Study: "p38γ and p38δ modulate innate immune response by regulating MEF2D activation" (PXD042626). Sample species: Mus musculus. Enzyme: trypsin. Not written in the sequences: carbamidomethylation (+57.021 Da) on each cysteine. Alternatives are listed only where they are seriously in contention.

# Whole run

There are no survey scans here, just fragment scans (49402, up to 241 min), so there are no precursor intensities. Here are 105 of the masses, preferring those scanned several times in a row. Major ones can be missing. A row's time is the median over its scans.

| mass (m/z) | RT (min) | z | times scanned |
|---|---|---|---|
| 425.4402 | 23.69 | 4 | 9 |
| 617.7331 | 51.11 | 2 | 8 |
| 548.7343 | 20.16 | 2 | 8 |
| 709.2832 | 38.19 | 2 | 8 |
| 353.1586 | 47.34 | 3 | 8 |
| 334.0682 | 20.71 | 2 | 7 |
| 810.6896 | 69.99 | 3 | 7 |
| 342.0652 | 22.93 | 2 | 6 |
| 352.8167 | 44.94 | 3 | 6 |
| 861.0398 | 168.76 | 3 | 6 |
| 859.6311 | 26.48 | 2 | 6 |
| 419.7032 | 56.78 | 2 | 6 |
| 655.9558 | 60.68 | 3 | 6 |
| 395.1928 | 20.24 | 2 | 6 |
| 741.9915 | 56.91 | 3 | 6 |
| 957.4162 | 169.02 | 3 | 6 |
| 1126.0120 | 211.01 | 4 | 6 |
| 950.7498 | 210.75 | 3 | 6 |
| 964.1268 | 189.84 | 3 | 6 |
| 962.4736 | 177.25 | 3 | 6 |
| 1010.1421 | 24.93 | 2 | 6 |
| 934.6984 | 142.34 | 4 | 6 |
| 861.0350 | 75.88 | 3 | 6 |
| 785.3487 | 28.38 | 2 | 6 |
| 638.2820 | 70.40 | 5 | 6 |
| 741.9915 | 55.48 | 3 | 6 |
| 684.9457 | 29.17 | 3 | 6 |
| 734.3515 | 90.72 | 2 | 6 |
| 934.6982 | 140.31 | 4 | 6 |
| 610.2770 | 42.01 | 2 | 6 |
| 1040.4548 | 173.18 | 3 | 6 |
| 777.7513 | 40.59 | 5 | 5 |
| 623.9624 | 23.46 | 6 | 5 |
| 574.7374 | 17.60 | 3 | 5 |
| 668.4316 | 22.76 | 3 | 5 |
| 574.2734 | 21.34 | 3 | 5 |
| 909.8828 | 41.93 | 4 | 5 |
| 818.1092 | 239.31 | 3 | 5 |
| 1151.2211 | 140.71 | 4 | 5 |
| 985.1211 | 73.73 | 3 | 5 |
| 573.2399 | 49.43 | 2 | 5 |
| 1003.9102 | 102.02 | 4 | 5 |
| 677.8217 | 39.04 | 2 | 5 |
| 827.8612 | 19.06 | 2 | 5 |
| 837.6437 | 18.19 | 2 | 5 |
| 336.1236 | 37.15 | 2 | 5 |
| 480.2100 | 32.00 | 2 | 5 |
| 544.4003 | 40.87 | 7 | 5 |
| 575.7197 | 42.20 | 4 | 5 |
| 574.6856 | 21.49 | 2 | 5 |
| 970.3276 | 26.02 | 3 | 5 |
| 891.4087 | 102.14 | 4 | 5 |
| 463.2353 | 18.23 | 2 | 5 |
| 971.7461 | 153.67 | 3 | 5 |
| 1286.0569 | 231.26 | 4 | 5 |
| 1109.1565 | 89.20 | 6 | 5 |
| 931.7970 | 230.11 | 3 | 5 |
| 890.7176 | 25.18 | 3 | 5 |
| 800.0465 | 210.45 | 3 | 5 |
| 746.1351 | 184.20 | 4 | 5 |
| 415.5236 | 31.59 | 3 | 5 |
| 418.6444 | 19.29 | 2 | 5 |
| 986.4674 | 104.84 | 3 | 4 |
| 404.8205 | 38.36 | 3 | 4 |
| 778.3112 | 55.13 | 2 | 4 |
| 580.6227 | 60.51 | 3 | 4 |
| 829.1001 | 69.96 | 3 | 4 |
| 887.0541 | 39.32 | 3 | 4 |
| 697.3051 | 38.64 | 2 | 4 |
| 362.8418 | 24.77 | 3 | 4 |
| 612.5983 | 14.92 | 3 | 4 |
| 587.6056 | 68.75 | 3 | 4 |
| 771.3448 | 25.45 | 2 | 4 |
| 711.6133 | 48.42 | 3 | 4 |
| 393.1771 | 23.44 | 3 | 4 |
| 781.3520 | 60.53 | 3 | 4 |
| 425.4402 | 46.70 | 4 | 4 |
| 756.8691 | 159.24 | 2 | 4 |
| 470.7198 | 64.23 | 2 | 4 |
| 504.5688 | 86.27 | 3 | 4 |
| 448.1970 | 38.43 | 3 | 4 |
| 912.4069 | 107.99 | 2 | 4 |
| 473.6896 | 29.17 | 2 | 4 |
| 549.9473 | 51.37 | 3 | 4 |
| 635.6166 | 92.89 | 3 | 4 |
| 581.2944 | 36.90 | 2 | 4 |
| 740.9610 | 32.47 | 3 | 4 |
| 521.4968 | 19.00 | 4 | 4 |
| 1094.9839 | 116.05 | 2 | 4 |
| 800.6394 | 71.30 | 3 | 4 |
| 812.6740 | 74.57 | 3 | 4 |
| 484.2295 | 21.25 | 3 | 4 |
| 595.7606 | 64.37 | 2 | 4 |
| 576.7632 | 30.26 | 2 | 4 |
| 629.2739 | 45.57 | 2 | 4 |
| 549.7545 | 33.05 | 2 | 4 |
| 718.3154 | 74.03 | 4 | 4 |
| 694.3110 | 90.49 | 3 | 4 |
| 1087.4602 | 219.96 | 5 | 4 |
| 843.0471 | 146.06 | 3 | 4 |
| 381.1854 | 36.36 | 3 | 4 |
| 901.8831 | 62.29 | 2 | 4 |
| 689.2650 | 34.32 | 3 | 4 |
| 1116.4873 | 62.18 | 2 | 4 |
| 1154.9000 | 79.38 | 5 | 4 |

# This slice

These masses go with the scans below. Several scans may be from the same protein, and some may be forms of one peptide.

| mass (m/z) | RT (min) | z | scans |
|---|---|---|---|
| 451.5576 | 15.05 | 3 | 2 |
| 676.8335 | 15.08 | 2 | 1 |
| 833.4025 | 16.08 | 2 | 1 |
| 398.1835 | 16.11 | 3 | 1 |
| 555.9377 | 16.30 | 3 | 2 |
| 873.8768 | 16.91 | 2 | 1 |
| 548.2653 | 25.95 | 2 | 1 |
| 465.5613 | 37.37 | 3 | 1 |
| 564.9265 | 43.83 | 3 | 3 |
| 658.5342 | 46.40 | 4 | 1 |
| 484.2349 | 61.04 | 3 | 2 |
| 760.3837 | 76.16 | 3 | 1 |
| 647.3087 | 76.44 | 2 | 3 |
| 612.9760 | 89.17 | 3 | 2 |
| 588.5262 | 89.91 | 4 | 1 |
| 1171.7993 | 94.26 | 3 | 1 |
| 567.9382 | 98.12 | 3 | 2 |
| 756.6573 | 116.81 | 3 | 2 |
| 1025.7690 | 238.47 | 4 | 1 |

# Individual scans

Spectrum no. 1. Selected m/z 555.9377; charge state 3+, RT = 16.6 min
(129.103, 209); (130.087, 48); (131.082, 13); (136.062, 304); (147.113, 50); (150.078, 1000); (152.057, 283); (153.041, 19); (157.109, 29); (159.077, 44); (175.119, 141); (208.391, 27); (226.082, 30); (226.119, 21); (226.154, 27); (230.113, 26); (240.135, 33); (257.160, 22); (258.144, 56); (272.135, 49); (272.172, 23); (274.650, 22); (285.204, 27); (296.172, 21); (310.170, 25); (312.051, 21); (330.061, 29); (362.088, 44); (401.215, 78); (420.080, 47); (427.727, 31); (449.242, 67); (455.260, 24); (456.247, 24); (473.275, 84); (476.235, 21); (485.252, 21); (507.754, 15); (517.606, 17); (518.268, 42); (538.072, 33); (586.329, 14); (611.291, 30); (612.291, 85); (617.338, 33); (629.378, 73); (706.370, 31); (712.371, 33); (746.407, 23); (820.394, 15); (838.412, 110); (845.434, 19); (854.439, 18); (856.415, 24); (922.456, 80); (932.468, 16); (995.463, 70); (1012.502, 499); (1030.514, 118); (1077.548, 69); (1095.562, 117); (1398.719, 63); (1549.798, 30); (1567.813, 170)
Identified fragments: y1 = 147.113; y4 = 473.275; y7 = 845.434; y8 = 932.468; b2 = 285.204; y1-H2O = 129.103; y1-NH3 = 130.087; y2-H2O = 257.160; y2-NH3 = 258.144; y4-H2O = 455.260; y4-NH3 = 456.247; y13-H3PO4^2 = 706.370; b8-H3PO4 = 838.412; b10-H3PO4 = 1095.562
Interpretation: RKPS(+79.97)NASDKEPTQK (moderate) or RKPSNAS(+79.97)DKEPTQK (very weak)
The doubt is over which residue is modified.

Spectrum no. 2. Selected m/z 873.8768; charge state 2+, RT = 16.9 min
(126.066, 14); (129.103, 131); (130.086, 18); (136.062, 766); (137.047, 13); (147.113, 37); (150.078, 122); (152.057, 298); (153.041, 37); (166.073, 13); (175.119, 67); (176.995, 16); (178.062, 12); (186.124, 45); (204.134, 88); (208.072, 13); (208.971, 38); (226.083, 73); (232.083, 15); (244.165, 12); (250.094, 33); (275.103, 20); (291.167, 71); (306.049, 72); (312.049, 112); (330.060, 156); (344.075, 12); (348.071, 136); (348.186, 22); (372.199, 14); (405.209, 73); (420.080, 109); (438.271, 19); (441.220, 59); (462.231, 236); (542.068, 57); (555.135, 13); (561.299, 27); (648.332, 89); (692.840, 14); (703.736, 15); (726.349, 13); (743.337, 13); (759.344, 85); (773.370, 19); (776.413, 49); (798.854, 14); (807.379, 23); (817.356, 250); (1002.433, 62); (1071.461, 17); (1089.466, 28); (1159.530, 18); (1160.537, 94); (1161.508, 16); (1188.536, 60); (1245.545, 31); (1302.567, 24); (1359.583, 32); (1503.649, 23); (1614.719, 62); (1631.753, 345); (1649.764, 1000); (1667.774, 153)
Identified fragments: y1 = 147.113; y2 = 204.134; y3 = 291.167; y4 = 348.186; y5 = 405.209; y6 = 462.231; y7 = 561.299; y8 = 648.332; b3 = 372.199; y1-H2O = 129.103; y1-NH3 = 130.086; y2-H2O = 186.124; b4-H3PO4 = 441.220; b8-H3PO4 = 743.337
Interpretation: RTNS(+79.97)TGGSSGNSVGGGSGK (weak) or RTNSTGGS(+79.97)SGNSVGGGSGK (very weak) or RTNSTGGSS(+79.97)GNSVGGGSGK (very weak) or RTNST(+79.97)GGSSGNSVGGGSGK (very weak)
The doubt is over which residue is modified.

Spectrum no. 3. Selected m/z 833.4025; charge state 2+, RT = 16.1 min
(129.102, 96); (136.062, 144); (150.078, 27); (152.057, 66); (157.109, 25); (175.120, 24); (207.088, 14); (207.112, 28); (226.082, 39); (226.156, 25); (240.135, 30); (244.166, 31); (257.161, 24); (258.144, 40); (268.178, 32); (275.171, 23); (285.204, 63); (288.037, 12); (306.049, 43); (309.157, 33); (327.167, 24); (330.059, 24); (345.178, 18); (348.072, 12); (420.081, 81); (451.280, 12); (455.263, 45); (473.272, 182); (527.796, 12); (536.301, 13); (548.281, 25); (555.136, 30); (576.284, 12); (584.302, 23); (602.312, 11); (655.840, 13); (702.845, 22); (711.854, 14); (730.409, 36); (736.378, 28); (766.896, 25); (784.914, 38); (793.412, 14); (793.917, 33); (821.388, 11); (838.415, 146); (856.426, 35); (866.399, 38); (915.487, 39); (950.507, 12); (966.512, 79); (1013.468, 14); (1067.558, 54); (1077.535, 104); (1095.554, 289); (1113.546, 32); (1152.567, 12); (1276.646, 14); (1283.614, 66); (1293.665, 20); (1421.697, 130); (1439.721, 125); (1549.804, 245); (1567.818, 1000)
Identified fragments: y2 = 275.171; y4 = 473.272; y5 = 602.312; y6 = 730.409; b2 = 285.204; y1-H2O = 129.102; y2-H2O = 257.161; y2-NH3 = 258.144; y4-H2O = 455.263; y5-H2O = 584.302; y12-H3PO4 = 1283.614; b2-NH3 = 268.178; b4-H3PO4 = 451.280; b8-H3PO4 = 838.415; b9-H3PO4 = 966.512; b10-H3PO4 = 1095.554; b10-H3PO4^2 = 548.281; b12-H3PO4 = 1293.665; int PTQ-H2O = 309.157; int PTQ = 327.167
Interpretation: RKPS(+79.97)NASDKEPTQK (weak) or RKPSNAS(+79.97)DKEPTQK (weak)
The doubt is over which residue is modified.

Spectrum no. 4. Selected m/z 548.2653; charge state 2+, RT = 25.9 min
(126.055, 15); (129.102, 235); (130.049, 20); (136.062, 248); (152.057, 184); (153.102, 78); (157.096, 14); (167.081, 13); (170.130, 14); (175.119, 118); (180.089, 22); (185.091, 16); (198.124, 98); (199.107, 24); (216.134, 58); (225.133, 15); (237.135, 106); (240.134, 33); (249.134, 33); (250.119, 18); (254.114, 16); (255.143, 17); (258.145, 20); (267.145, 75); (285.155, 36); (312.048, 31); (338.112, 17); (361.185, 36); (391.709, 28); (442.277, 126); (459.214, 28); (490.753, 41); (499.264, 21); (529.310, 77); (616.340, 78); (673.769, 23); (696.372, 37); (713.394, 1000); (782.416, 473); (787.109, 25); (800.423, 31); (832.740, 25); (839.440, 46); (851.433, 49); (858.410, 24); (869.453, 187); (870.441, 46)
Identified fragments: y1 = 175.119; y4 = 442.277; y5 = 529.310; y6 = 616.340; y7 = 713.394; b2 = 216.134; y7-NH3 = 696.372; y8-H3PO4 = 782.416; y8-H3PO4^2 = 391.709; y9-H3PO4 = 869.453; b2-H2O = 198.124; b2-NH3 = 199.107; b3-H3PO4 = 285.155; int PS-CO = 157.096; int PS-H2O = 167.081; int PS = 185.091
Interpretation: KSS(+79.97)PSSPAVR (very strong)

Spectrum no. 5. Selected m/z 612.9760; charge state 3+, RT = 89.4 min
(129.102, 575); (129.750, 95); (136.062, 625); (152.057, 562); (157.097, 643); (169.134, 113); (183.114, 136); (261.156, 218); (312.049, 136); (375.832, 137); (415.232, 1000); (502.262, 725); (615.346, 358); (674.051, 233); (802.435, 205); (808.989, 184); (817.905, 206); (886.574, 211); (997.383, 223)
Identified fragments: y2 = 261.156; y4 = 415.232; y5 = 502.262; y6 = 615.346; b2 = 157.097; a2 = 129.102
Interpretation: VGASTKLDSS(+79.97)PVLSPGNK (weak) or VGASTKLDS(+79.97)SPVLSPGNK (very weak) or VGAS(+79.97)TKLDSSPVLSPGNK (very weak) or VGAST(+79.97)KLDSSPVLSPGNK (very weak)
The doubt is over which residue is modified.

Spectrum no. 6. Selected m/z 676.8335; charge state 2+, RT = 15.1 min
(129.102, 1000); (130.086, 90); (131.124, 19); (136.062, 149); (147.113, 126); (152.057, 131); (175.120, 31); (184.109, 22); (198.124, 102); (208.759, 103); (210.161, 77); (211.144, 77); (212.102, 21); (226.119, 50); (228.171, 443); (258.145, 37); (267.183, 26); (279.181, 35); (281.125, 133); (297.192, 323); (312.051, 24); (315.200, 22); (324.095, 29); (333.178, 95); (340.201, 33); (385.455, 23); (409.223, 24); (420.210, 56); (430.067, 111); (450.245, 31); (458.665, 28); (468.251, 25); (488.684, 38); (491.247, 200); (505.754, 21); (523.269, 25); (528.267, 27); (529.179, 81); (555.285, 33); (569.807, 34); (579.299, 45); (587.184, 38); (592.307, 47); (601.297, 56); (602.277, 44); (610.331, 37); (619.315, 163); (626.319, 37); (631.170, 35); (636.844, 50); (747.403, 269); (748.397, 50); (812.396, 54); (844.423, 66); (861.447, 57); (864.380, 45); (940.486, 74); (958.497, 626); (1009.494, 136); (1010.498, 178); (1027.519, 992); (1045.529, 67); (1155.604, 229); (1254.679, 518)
Identified fragments: y1 = 147.113; y3 = 333.178; y4 = 420.210; y5 = 491.247; y7 = 747.403; y8 = 861.447; y9 = 958.497; b2 = 228.171; y1-H2O = 129.102; y1-NH3 = 130.086; y2-H2O = 258.145; y6-H2O = 601.297; y6-NH3 = 602.277; y9-H2O = 940.486; y10-H3PO4 = 1027.519; b2-H2O = 210.161; b2-NH3 = 211.144; b3-H3PO4 = 297.192; int PN-CO = 184.109; int PN = 212.102; int PNK = 340.201
Interpretation: VKS(+79.97)PNKQASGEK (very strong)

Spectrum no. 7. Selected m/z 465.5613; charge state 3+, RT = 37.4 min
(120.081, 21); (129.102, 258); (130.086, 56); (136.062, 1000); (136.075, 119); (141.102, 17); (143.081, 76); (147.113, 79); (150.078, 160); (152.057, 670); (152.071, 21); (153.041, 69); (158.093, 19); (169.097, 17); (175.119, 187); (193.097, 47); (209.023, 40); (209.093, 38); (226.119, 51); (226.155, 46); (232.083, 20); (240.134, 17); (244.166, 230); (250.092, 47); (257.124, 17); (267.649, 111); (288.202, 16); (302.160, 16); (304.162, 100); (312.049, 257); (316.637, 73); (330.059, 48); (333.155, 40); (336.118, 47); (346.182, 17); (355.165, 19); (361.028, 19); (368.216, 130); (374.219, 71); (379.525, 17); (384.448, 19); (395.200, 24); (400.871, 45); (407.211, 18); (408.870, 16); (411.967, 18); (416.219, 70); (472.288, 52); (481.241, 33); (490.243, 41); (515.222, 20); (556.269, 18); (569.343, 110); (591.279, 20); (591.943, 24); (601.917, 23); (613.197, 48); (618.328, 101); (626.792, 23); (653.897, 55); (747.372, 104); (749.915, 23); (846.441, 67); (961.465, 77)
Identified fragments: y1 = 175.119; y2 = 304.162; y11^2 = 591.279; y12^2 = 626.792; b2 = 143.081; y1-NH3 = 158.093
Interpretation: AAAAARARAGS(+79.97)GER (weak)

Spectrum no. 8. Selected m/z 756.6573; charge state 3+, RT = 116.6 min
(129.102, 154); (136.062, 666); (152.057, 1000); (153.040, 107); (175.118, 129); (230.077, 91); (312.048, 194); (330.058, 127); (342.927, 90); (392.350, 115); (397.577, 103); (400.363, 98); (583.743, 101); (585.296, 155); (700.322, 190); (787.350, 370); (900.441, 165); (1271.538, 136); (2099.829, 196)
Identified fragments: y1 = 175.118; y4 = 585.296; y5 = 700.322; y6 = 787.350; y7 = 900.441
Interpretation: KEVS(+79.97)PDSSEAEELSDCLHR (weak) or KEVSPDSS(+79.97)EAEELSDCLHR (very weak) or KEVSPDS(+79.97)SEAEELSDCLHR (very weak)
The doubt is over which residue is modified.

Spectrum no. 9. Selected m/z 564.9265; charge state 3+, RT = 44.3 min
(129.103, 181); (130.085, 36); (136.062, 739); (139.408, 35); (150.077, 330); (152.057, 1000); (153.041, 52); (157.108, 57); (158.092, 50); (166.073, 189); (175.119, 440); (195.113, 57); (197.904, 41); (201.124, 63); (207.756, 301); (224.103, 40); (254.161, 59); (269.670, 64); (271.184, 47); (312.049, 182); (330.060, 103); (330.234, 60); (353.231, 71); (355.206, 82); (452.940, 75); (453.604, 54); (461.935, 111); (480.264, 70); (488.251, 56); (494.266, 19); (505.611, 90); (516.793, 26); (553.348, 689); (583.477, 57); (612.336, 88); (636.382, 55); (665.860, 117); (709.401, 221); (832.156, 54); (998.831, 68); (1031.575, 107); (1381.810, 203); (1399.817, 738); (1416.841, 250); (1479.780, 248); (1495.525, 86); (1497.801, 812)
Identified fragments: none
Interpretation: no confident match

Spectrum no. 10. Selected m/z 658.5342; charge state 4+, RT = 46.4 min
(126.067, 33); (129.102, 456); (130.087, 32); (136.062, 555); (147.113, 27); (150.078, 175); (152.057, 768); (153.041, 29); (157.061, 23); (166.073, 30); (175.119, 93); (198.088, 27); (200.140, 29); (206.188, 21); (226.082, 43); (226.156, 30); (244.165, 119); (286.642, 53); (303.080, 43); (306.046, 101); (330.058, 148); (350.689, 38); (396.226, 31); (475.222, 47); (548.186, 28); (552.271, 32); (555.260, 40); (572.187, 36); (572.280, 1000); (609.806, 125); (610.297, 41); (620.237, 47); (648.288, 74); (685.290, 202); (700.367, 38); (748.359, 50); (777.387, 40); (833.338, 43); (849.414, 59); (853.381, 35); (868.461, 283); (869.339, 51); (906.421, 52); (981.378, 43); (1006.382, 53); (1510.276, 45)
Identified fragments: y1 = 175.119; y4 = 475.222; y5 = 572.280; y5^2 = 286.642; y6 = 700.367; y6^2 = 350.689; y8 = 868.461; y5-NH3 = 555.260; b10-H3PO4 = 981.378; b16-H3PO4^2 = 833.338; int PRDNSD = 685.290
Interpretation: GGSSEELHDS(+79.97)PRDNSDPAKPGNER (weak) or GGSS(+79.97)EELHDSPRDNSDPAKPGNER (very weak) or GGS(+79.97)SEELHDSPRDNSDPAKPGNER (very weak) or GGSSEELHDSPRDNS(+79.97)DPAKPGNER (very weak)
The doubt is over which residue is modified.

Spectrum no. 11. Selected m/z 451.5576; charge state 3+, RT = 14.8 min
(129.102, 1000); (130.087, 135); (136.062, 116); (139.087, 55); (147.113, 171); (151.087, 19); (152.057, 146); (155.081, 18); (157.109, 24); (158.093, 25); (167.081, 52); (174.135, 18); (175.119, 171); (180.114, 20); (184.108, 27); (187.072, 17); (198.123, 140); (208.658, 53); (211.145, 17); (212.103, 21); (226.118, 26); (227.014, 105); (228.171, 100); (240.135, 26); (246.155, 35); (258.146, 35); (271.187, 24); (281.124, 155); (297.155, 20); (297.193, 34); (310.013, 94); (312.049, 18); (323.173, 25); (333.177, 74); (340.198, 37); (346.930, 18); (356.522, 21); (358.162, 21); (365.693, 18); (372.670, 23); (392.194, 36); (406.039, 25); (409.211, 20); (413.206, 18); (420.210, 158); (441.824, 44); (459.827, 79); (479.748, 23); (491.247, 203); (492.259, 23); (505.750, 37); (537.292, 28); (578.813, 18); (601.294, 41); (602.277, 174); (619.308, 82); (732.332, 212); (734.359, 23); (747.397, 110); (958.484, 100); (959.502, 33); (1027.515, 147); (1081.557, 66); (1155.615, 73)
Same neutral mass as scan 6, at another charge and at about the same time. Recurring here: that scan's b2, y1, y3, y4, y5, y7 and y9.
Identified fragments: y1 = 147.113; y3 = 333.177; y4 = 420.210; y5 = 491.247; y6 = 619.308; y7 = 747.397; y9 = 958.484; y9^2 = 479.748; b2 = 228.171; b6 = 734.359; y1-H2O = 129.102; y1-NH3 = 130.087; y2-H2O = 258.146; y6-H2O = 601.294; y6-NH3 = 602.277; y7-NH3^2 = 365.693; y10-H3PO4 = 1027.515; y11-H3PO4 = 1155.615; b2-NH3 = 211.145; b3-H3PO4 = 297.193; int PNK = 340.198
Interpretation: VKS(+79.97)PNKQASGEK (very strong)

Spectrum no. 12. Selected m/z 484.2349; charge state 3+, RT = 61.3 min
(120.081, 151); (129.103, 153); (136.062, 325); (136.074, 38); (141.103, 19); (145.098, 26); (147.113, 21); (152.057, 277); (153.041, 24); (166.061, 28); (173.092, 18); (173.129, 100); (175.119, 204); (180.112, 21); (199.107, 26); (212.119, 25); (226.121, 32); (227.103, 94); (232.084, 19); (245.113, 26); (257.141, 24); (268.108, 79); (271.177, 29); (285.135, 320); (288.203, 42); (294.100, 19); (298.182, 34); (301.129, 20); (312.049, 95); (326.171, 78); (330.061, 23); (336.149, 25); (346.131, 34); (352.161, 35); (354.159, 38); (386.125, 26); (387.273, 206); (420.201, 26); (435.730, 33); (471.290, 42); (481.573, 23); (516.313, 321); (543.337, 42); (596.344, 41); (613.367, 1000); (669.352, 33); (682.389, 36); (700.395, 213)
Identified fragments: y1 = 175.119; y2 = 288.203; y3 = 387.273; y4 = 516.313; y5 = 613.367; y6 = 700.395; b2 = 285.135; y2-NH3 = 271.177; y5-NH3 = 596.344; y5-H2O^2 = 298.182; y6-H2O = 682.389; b3-H3PO4 = 354.159; a2 = 257.141; int PE-CO = 199.107; int PE = 227.103; int PEV = 326.171; immonium F = 120.081
Interpretation: FHS(+79.97)GNKSPEVLR (strong) or FHSGNKS(+79.97)PEVLR (very weak)
The doubt is over which residue is modified.

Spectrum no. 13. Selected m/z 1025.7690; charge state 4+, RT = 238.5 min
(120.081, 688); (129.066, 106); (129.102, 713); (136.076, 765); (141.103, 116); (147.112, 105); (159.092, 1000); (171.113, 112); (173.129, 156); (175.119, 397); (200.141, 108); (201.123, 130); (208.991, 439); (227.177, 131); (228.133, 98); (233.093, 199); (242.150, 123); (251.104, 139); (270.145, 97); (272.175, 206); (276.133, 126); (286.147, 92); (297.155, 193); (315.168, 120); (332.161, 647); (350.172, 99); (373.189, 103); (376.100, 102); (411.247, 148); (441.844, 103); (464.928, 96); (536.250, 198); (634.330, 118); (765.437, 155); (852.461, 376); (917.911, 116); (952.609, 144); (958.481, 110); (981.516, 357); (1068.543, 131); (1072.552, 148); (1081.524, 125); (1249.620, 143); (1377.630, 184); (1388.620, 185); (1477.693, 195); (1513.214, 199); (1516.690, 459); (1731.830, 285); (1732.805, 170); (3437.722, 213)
Identified fragments: y1 = 175.119; y3 = 411.247; y7 = 765.437; y8 = 852.461; y9 = 981.516; y13 = 1516.690; y15 = 1731.830; y18^2 = 1081.524; b2 = 251.104; b3 = 350.172; b4 = 536.250; b2-H2O = 233.093; b3-H2O = 332.161; int IG = 171.113; int SI-CO = 173.129; int SI = 201.123; int IL = 227.177; int IGG = 228.133; int FQ = 276.133; int IGGS = 315.168; int SVW = 373.189; immonium F = 120.081; immonium Y = 136.076; immonium W = 159.092
Interpretation: YSVWIGGSILASLSTFQQMWISKQEYDESGPSIVHR (strong)

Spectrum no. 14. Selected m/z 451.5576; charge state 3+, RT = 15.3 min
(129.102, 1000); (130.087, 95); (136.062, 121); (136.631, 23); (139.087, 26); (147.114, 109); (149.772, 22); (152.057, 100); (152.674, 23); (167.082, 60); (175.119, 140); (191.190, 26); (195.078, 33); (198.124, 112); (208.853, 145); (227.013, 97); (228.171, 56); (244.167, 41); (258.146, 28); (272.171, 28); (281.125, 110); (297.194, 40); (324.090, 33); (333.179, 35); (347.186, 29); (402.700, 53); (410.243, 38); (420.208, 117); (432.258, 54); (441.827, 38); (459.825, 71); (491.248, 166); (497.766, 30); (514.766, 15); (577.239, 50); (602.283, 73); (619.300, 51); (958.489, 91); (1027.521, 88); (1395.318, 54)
Same precursor as scan 11 and at about the same time. The peaks in common include scan 11's b2, y1, y3, y4, y5, y6 and y9.
Identified fragments: y1 = 147.114; y3 = 333.179; y4 = 420.208; y5 = 491.248; y6 = 619.300; y9 = 958.489; b2 = 228.171; y1-H2O = 129.102; y1-NH3 = 130.087; y2-H2O = 258.146; y6-NH3 = 602.283; y10-H3PO4 = 1027.521; b3-H3PO4 = 297.194
Interpretation: VKS(+79.97)PNKQASGEK (very strong)

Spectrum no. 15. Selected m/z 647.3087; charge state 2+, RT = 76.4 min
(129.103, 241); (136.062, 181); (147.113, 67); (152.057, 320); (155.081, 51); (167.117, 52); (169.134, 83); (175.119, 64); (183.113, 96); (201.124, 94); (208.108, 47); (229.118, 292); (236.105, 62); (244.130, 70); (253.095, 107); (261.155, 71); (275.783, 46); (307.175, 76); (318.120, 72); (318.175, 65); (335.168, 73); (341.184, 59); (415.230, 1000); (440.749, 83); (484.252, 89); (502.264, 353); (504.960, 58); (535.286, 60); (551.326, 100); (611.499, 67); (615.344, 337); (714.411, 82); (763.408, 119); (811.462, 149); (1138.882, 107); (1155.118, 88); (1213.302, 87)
Identified fragments: y1 = 147.113; y2 = 261.155; y3 = 318.175; y4 = 415.230; y5 = 502.264; y6 = 615.344; y7 = 714.411; y8 = 811.462; b2 = 229.118; y1-H2O = 129.103; y2-NH3 = 244.130; y5-H2O = 484.252; y9-H3PO4^2 = 440.749; a2 = 201.124; int PG = 155.081
Interpretation: LDSS(+79.97)PVLSPGNK (strong)

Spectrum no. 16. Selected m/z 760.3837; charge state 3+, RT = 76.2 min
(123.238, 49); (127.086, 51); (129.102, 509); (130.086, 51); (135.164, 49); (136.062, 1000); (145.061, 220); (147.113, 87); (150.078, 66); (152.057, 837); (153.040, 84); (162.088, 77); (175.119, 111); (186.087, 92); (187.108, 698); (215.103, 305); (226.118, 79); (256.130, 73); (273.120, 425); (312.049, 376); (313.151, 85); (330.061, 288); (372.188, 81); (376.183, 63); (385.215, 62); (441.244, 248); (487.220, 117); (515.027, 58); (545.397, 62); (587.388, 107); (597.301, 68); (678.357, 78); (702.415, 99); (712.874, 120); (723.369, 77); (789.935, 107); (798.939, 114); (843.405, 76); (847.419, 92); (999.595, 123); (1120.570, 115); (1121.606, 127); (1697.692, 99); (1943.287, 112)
Identified fragments: y1 = 147.113; y5 = 587.388; y6 = 702.415; y9 = 999.595; b2 = 215.103; b5 = 487.220; y1-H2O = 129.102; y1-NH3 = 130.086; a2 = 187.108; int PSA = 256.130; int SGQ = 273.120; int PSAG = 313.151; int VSGQ = 372.188; int PSAGK = 441.244
Interpretation: DVSGQVPSAGKSS(+79.97)PTVDKAQLK (weak) or DVSGQVPSAGKS(+79.97)SPTVDKAQLK (very weak) or DVSGQVPS(+79.97)AGKSSPTVDKAQLK (very weak)
The doubt is over which residue is modified.

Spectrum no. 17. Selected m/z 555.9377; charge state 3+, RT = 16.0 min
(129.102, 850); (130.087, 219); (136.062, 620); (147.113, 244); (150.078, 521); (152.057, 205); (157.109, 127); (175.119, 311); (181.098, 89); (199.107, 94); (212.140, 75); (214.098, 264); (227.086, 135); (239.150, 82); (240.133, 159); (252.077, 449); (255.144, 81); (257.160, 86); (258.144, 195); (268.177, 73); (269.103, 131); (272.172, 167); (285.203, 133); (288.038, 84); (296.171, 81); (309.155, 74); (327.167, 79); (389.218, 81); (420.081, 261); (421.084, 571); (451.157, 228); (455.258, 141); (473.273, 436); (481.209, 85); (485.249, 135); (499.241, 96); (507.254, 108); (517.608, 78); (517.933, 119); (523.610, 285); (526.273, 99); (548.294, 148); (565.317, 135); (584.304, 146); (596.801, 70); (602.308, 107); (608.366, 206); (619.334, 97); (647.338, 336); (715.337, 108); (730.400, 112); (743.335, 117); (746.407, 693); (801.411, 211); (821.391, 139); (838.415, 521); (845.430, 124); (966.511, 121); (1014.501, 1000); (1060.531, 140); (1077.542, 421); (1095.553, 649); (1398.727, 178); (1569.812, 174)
Identified fragments: y1 = 147.113; y4 = 473.273; y5 = 602.308; y6 = 730.400; y7 = 845.430; b2 = 285.203; y1-H2O = 129.102; y1-NH3 = 130.087; y2-H2O = 257.160; y2-NH3 = 258.144; y4-H2O = 455.258; y5-H2O = 584.304; b2-NH3 = 268.177; b5-H3PO4 = 565.317; b8-H3PO4 = 838.415; b9-H3PO4 = 966.511; b10-H3PO4 = 1095.553; b11-H3PO4^2 = 596.801; b12-H3PO4^2 = 647.338; int PTQ-H2O = 309.155; int PTQ = 327.167
Interpretation: RKPS(+79.97)NASDKEPTQK (moderate) or RKPSNAS(+79.97)DKEPTQK (very weak)
The doubt is over which residue is modified.

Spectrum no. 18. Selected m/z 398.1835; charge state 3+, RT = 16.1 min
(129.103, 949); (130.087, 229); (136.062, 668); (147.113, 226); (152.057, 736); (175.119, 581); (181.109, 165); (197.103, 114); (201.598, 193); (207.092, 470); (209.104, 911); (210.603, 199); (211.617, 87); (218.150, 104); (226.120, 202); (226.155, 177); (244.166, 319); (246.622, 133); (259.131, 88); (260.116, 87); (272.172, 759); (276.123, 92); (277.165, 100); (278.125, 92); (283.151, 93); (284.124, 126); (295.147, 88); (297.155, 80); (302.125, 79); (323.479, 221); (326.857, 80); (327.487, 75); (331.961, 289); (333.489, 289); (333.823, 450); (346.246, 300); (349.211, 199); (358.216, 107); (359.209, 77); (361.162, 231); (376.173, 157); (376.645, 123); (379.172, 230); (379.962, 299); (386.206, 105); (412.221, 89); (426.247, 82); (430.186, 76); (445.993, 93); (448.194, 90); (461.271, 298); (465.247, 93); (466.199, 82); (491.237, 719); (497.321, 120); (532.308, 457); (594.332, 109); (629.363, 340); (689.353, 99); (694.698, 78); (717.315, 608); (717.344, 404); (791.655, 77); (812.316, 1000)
Identified fragments: y1 = 147.113; y2 = 218.150; y3 = 346.246; y4 = 461.271; y5 = 532.308; y6 = 629.363; b2 = 209.104; y1-H2O = 129.103; y1-NH3 = 130.087; b3-H2O = 278.125; b4-H2O = 379.172; a2 = 181.109; int PAD = 284.124; int ADKA = 386.206; int PADK = 412.221
Interpretation: HASTS(+79.97)PADKAK (weak) or HAS(+79.97)TSPADKAK (very weak) or HAST(+79.97)SPADKAK (very weak)
The doubt is over which residue is modified.

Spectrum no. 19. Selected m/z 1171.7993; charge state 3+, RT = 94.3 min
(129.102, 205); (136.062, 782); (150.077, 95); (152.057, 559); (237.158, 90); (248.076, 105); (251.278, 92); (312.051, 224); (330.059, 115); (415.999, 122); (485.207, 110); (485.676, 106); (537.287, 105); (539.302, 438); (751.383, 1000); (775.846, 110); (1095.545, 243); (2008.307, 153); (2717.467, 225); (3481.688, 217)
Identified fragments: y5 = 539.302; y7 = 751.383; y11 = 1095.545
Interpretation: SNT(+79.97)PMGDKDDDDDDDADEKMQSSGIPDGGHIR (weak) or S(+79.97)NTPMGDKDDDDDDDADEKMQSSGIPDGGHIR (very weak)
The doubt is over which residue is modified.

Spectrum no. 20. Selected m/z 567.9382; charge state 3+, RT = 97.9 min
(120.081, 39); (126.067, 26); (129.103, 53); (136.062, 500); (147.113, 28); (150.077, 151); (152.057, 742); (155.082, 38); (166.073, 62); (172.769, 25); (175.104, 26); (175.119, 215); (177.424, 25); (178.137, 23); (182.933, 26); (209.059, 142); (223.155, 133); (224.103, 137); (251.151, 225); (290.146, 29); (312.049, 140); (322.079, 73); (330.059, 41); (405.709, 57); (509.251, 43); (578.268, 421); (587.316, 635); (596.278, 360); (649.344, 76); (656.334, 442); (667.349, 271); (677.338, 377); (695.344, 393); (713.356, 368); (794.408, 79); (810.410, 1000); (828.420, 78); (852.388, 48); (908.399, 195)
Identified fragments: y1 = 175.119; y2 = 290.146; y5 = 587.316; y8 = 908.399; b2 = 251.151; b6 = 509.251; b7 = 596.278; b8 = 695.344; b9 = 794.408; y6-H3PO4 = 656.334; y7-H3PO4 = 713.356; y8-H3PO4 = 810.410; y8-H3PO4^2 = 405.709; b7-H2O = 578.268; b8-H2O = 677.338; a2 = 223.155; a8 = 667.349; int PG = 155.082; int PGS(+79.97) = 322.079
Interpretation: HLGGSGSVVPGS(+79.97)PSLDR (very strong)

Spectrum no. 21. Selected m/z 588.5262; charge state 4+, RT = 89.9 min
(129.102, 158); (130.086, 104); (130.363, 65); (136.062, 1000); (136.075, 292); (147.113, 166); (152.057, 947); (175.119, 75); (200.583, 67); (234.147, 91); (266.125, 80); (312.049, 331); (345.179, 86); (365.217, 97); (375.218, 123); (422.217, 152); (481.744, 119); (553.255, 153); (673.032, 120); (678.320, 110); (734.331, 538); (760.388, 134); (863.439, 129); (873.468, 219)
Identified fragments: y1 = 147.113; y2 = 234.147; y7 = 734.331; b2 = 266.125; b4 = 422.217; b5 = 553.255; y1-H2O = 129.102; y1-NH3 = 130.086; y3-NH3 = 345.179; immonium Y = 136.075
Interpretation: HQGVMVGMGQKDSYVGDEAQSK (strong)

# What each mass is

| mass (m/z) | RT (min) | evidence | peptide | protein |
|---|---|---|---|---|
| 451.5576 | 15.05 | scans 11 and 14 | VKS(+79.97)PNKQASGEK | Ubr4 |
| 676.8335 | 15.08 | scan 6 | VKS(+79.97)PNKQASGEK | Ubr4 |
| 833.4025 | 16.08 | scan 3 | RKPS(+79.97)NASDKEPTQK (site uncertain) | Sash3 |
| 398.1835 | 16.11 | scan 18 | HASTS(+79.97)PADKAK (site uncertain) | Ubr4 |
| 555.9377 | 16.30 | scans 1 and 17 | RKPS(+79.97)NASDKEPTQK (site uncertain) | Sash3 |
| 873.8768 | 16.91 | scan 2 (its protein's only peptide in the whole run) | RTNS(+79.97)TGGSSGNSVGGGSGK (site uncertain) | Erc1 (rests on one peptide) |
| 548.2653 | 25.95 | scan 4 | KSS(+79.97)PSSPAVR | Trappc14 |
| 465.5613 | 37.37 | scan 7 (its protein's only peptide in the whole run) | AAAAARARAGS(+79.97)GER (only a guess) | Arid1b, if the peptide is right (rests on one peptide) |
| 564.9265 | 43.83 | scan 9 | unknown | - |
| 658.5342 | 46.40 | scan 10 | GGSSEELHDS(+79.97)PRDNSDPAKPGNER (site uncertain) | Hdgfl2 |
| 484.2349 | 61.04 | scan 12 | FHS(+79.97)GNKSPEVLR (site uncertain) | Clcc1 |
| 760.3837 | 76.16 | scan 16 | DVSGQVPSAGKSS(+79.97)PTVDKAQLK (site uncertain) | Clcc1 |
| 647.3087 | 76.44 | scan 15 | LDSS(+79.97)PVLSPGNK | Mink1 |
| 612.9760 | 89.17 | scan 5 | VGASTKLDSS(+79.97)PVLSPGNK (site uncertain) | Mink1 |
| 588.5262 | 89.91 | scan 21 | HQGVMVGMGQKDSYVGDEAQSK | Actg1 (or a close relative) |
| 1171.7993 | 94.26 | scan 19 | SNT(+79.97)PMGDKDDDDDDDADEKMQSSGIPDGGHIR (only a guess) | Ubr4, if the peptide is right |
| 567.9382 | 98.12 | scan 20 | HLGGSGSVVPGS(+79.97)PSLDR | Tns1 |
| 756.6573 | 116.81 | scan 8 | KEVS(+79.97)PDSSEAEELSDCLHR (site uncertain) | Clcc1 |
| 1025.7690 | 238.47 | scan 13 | YSVWIGGSILASLSTFQQMWISKQEYDESGPSIVHR | Actg1 (or a close relative) |

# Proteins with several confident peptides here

- Scans 5 and 15: 2 peptides of Misshapen-like kinase 1 (Mink1, Q9JM52). These scans cover residues 737-754 of its 1308 residues.
- Scans 6, 11, 14 and 18: 2 peptides of E3 ubiquitin-protein ligase UBR4 (Ubr4, A2AN08). These scans cover residues 623-634 and 1757-1767 of its 5180 residues. Scan 19 may belong here too.
- Scans 8, 12 and 16: 3 peptides of Chloride channel CLIC-like protein 1 (Clcc1, Q99LI2). These scans cover residues 52-70, 427-438 and 486-507 of its 539 residues.
- Scans 13 and 21: 2 peptides of Actin, cytoplasmic 2 (Actg1, P63260). These scans cover residues 40-61 and 337-372 of its 375 residues. Each could also come from a close relative.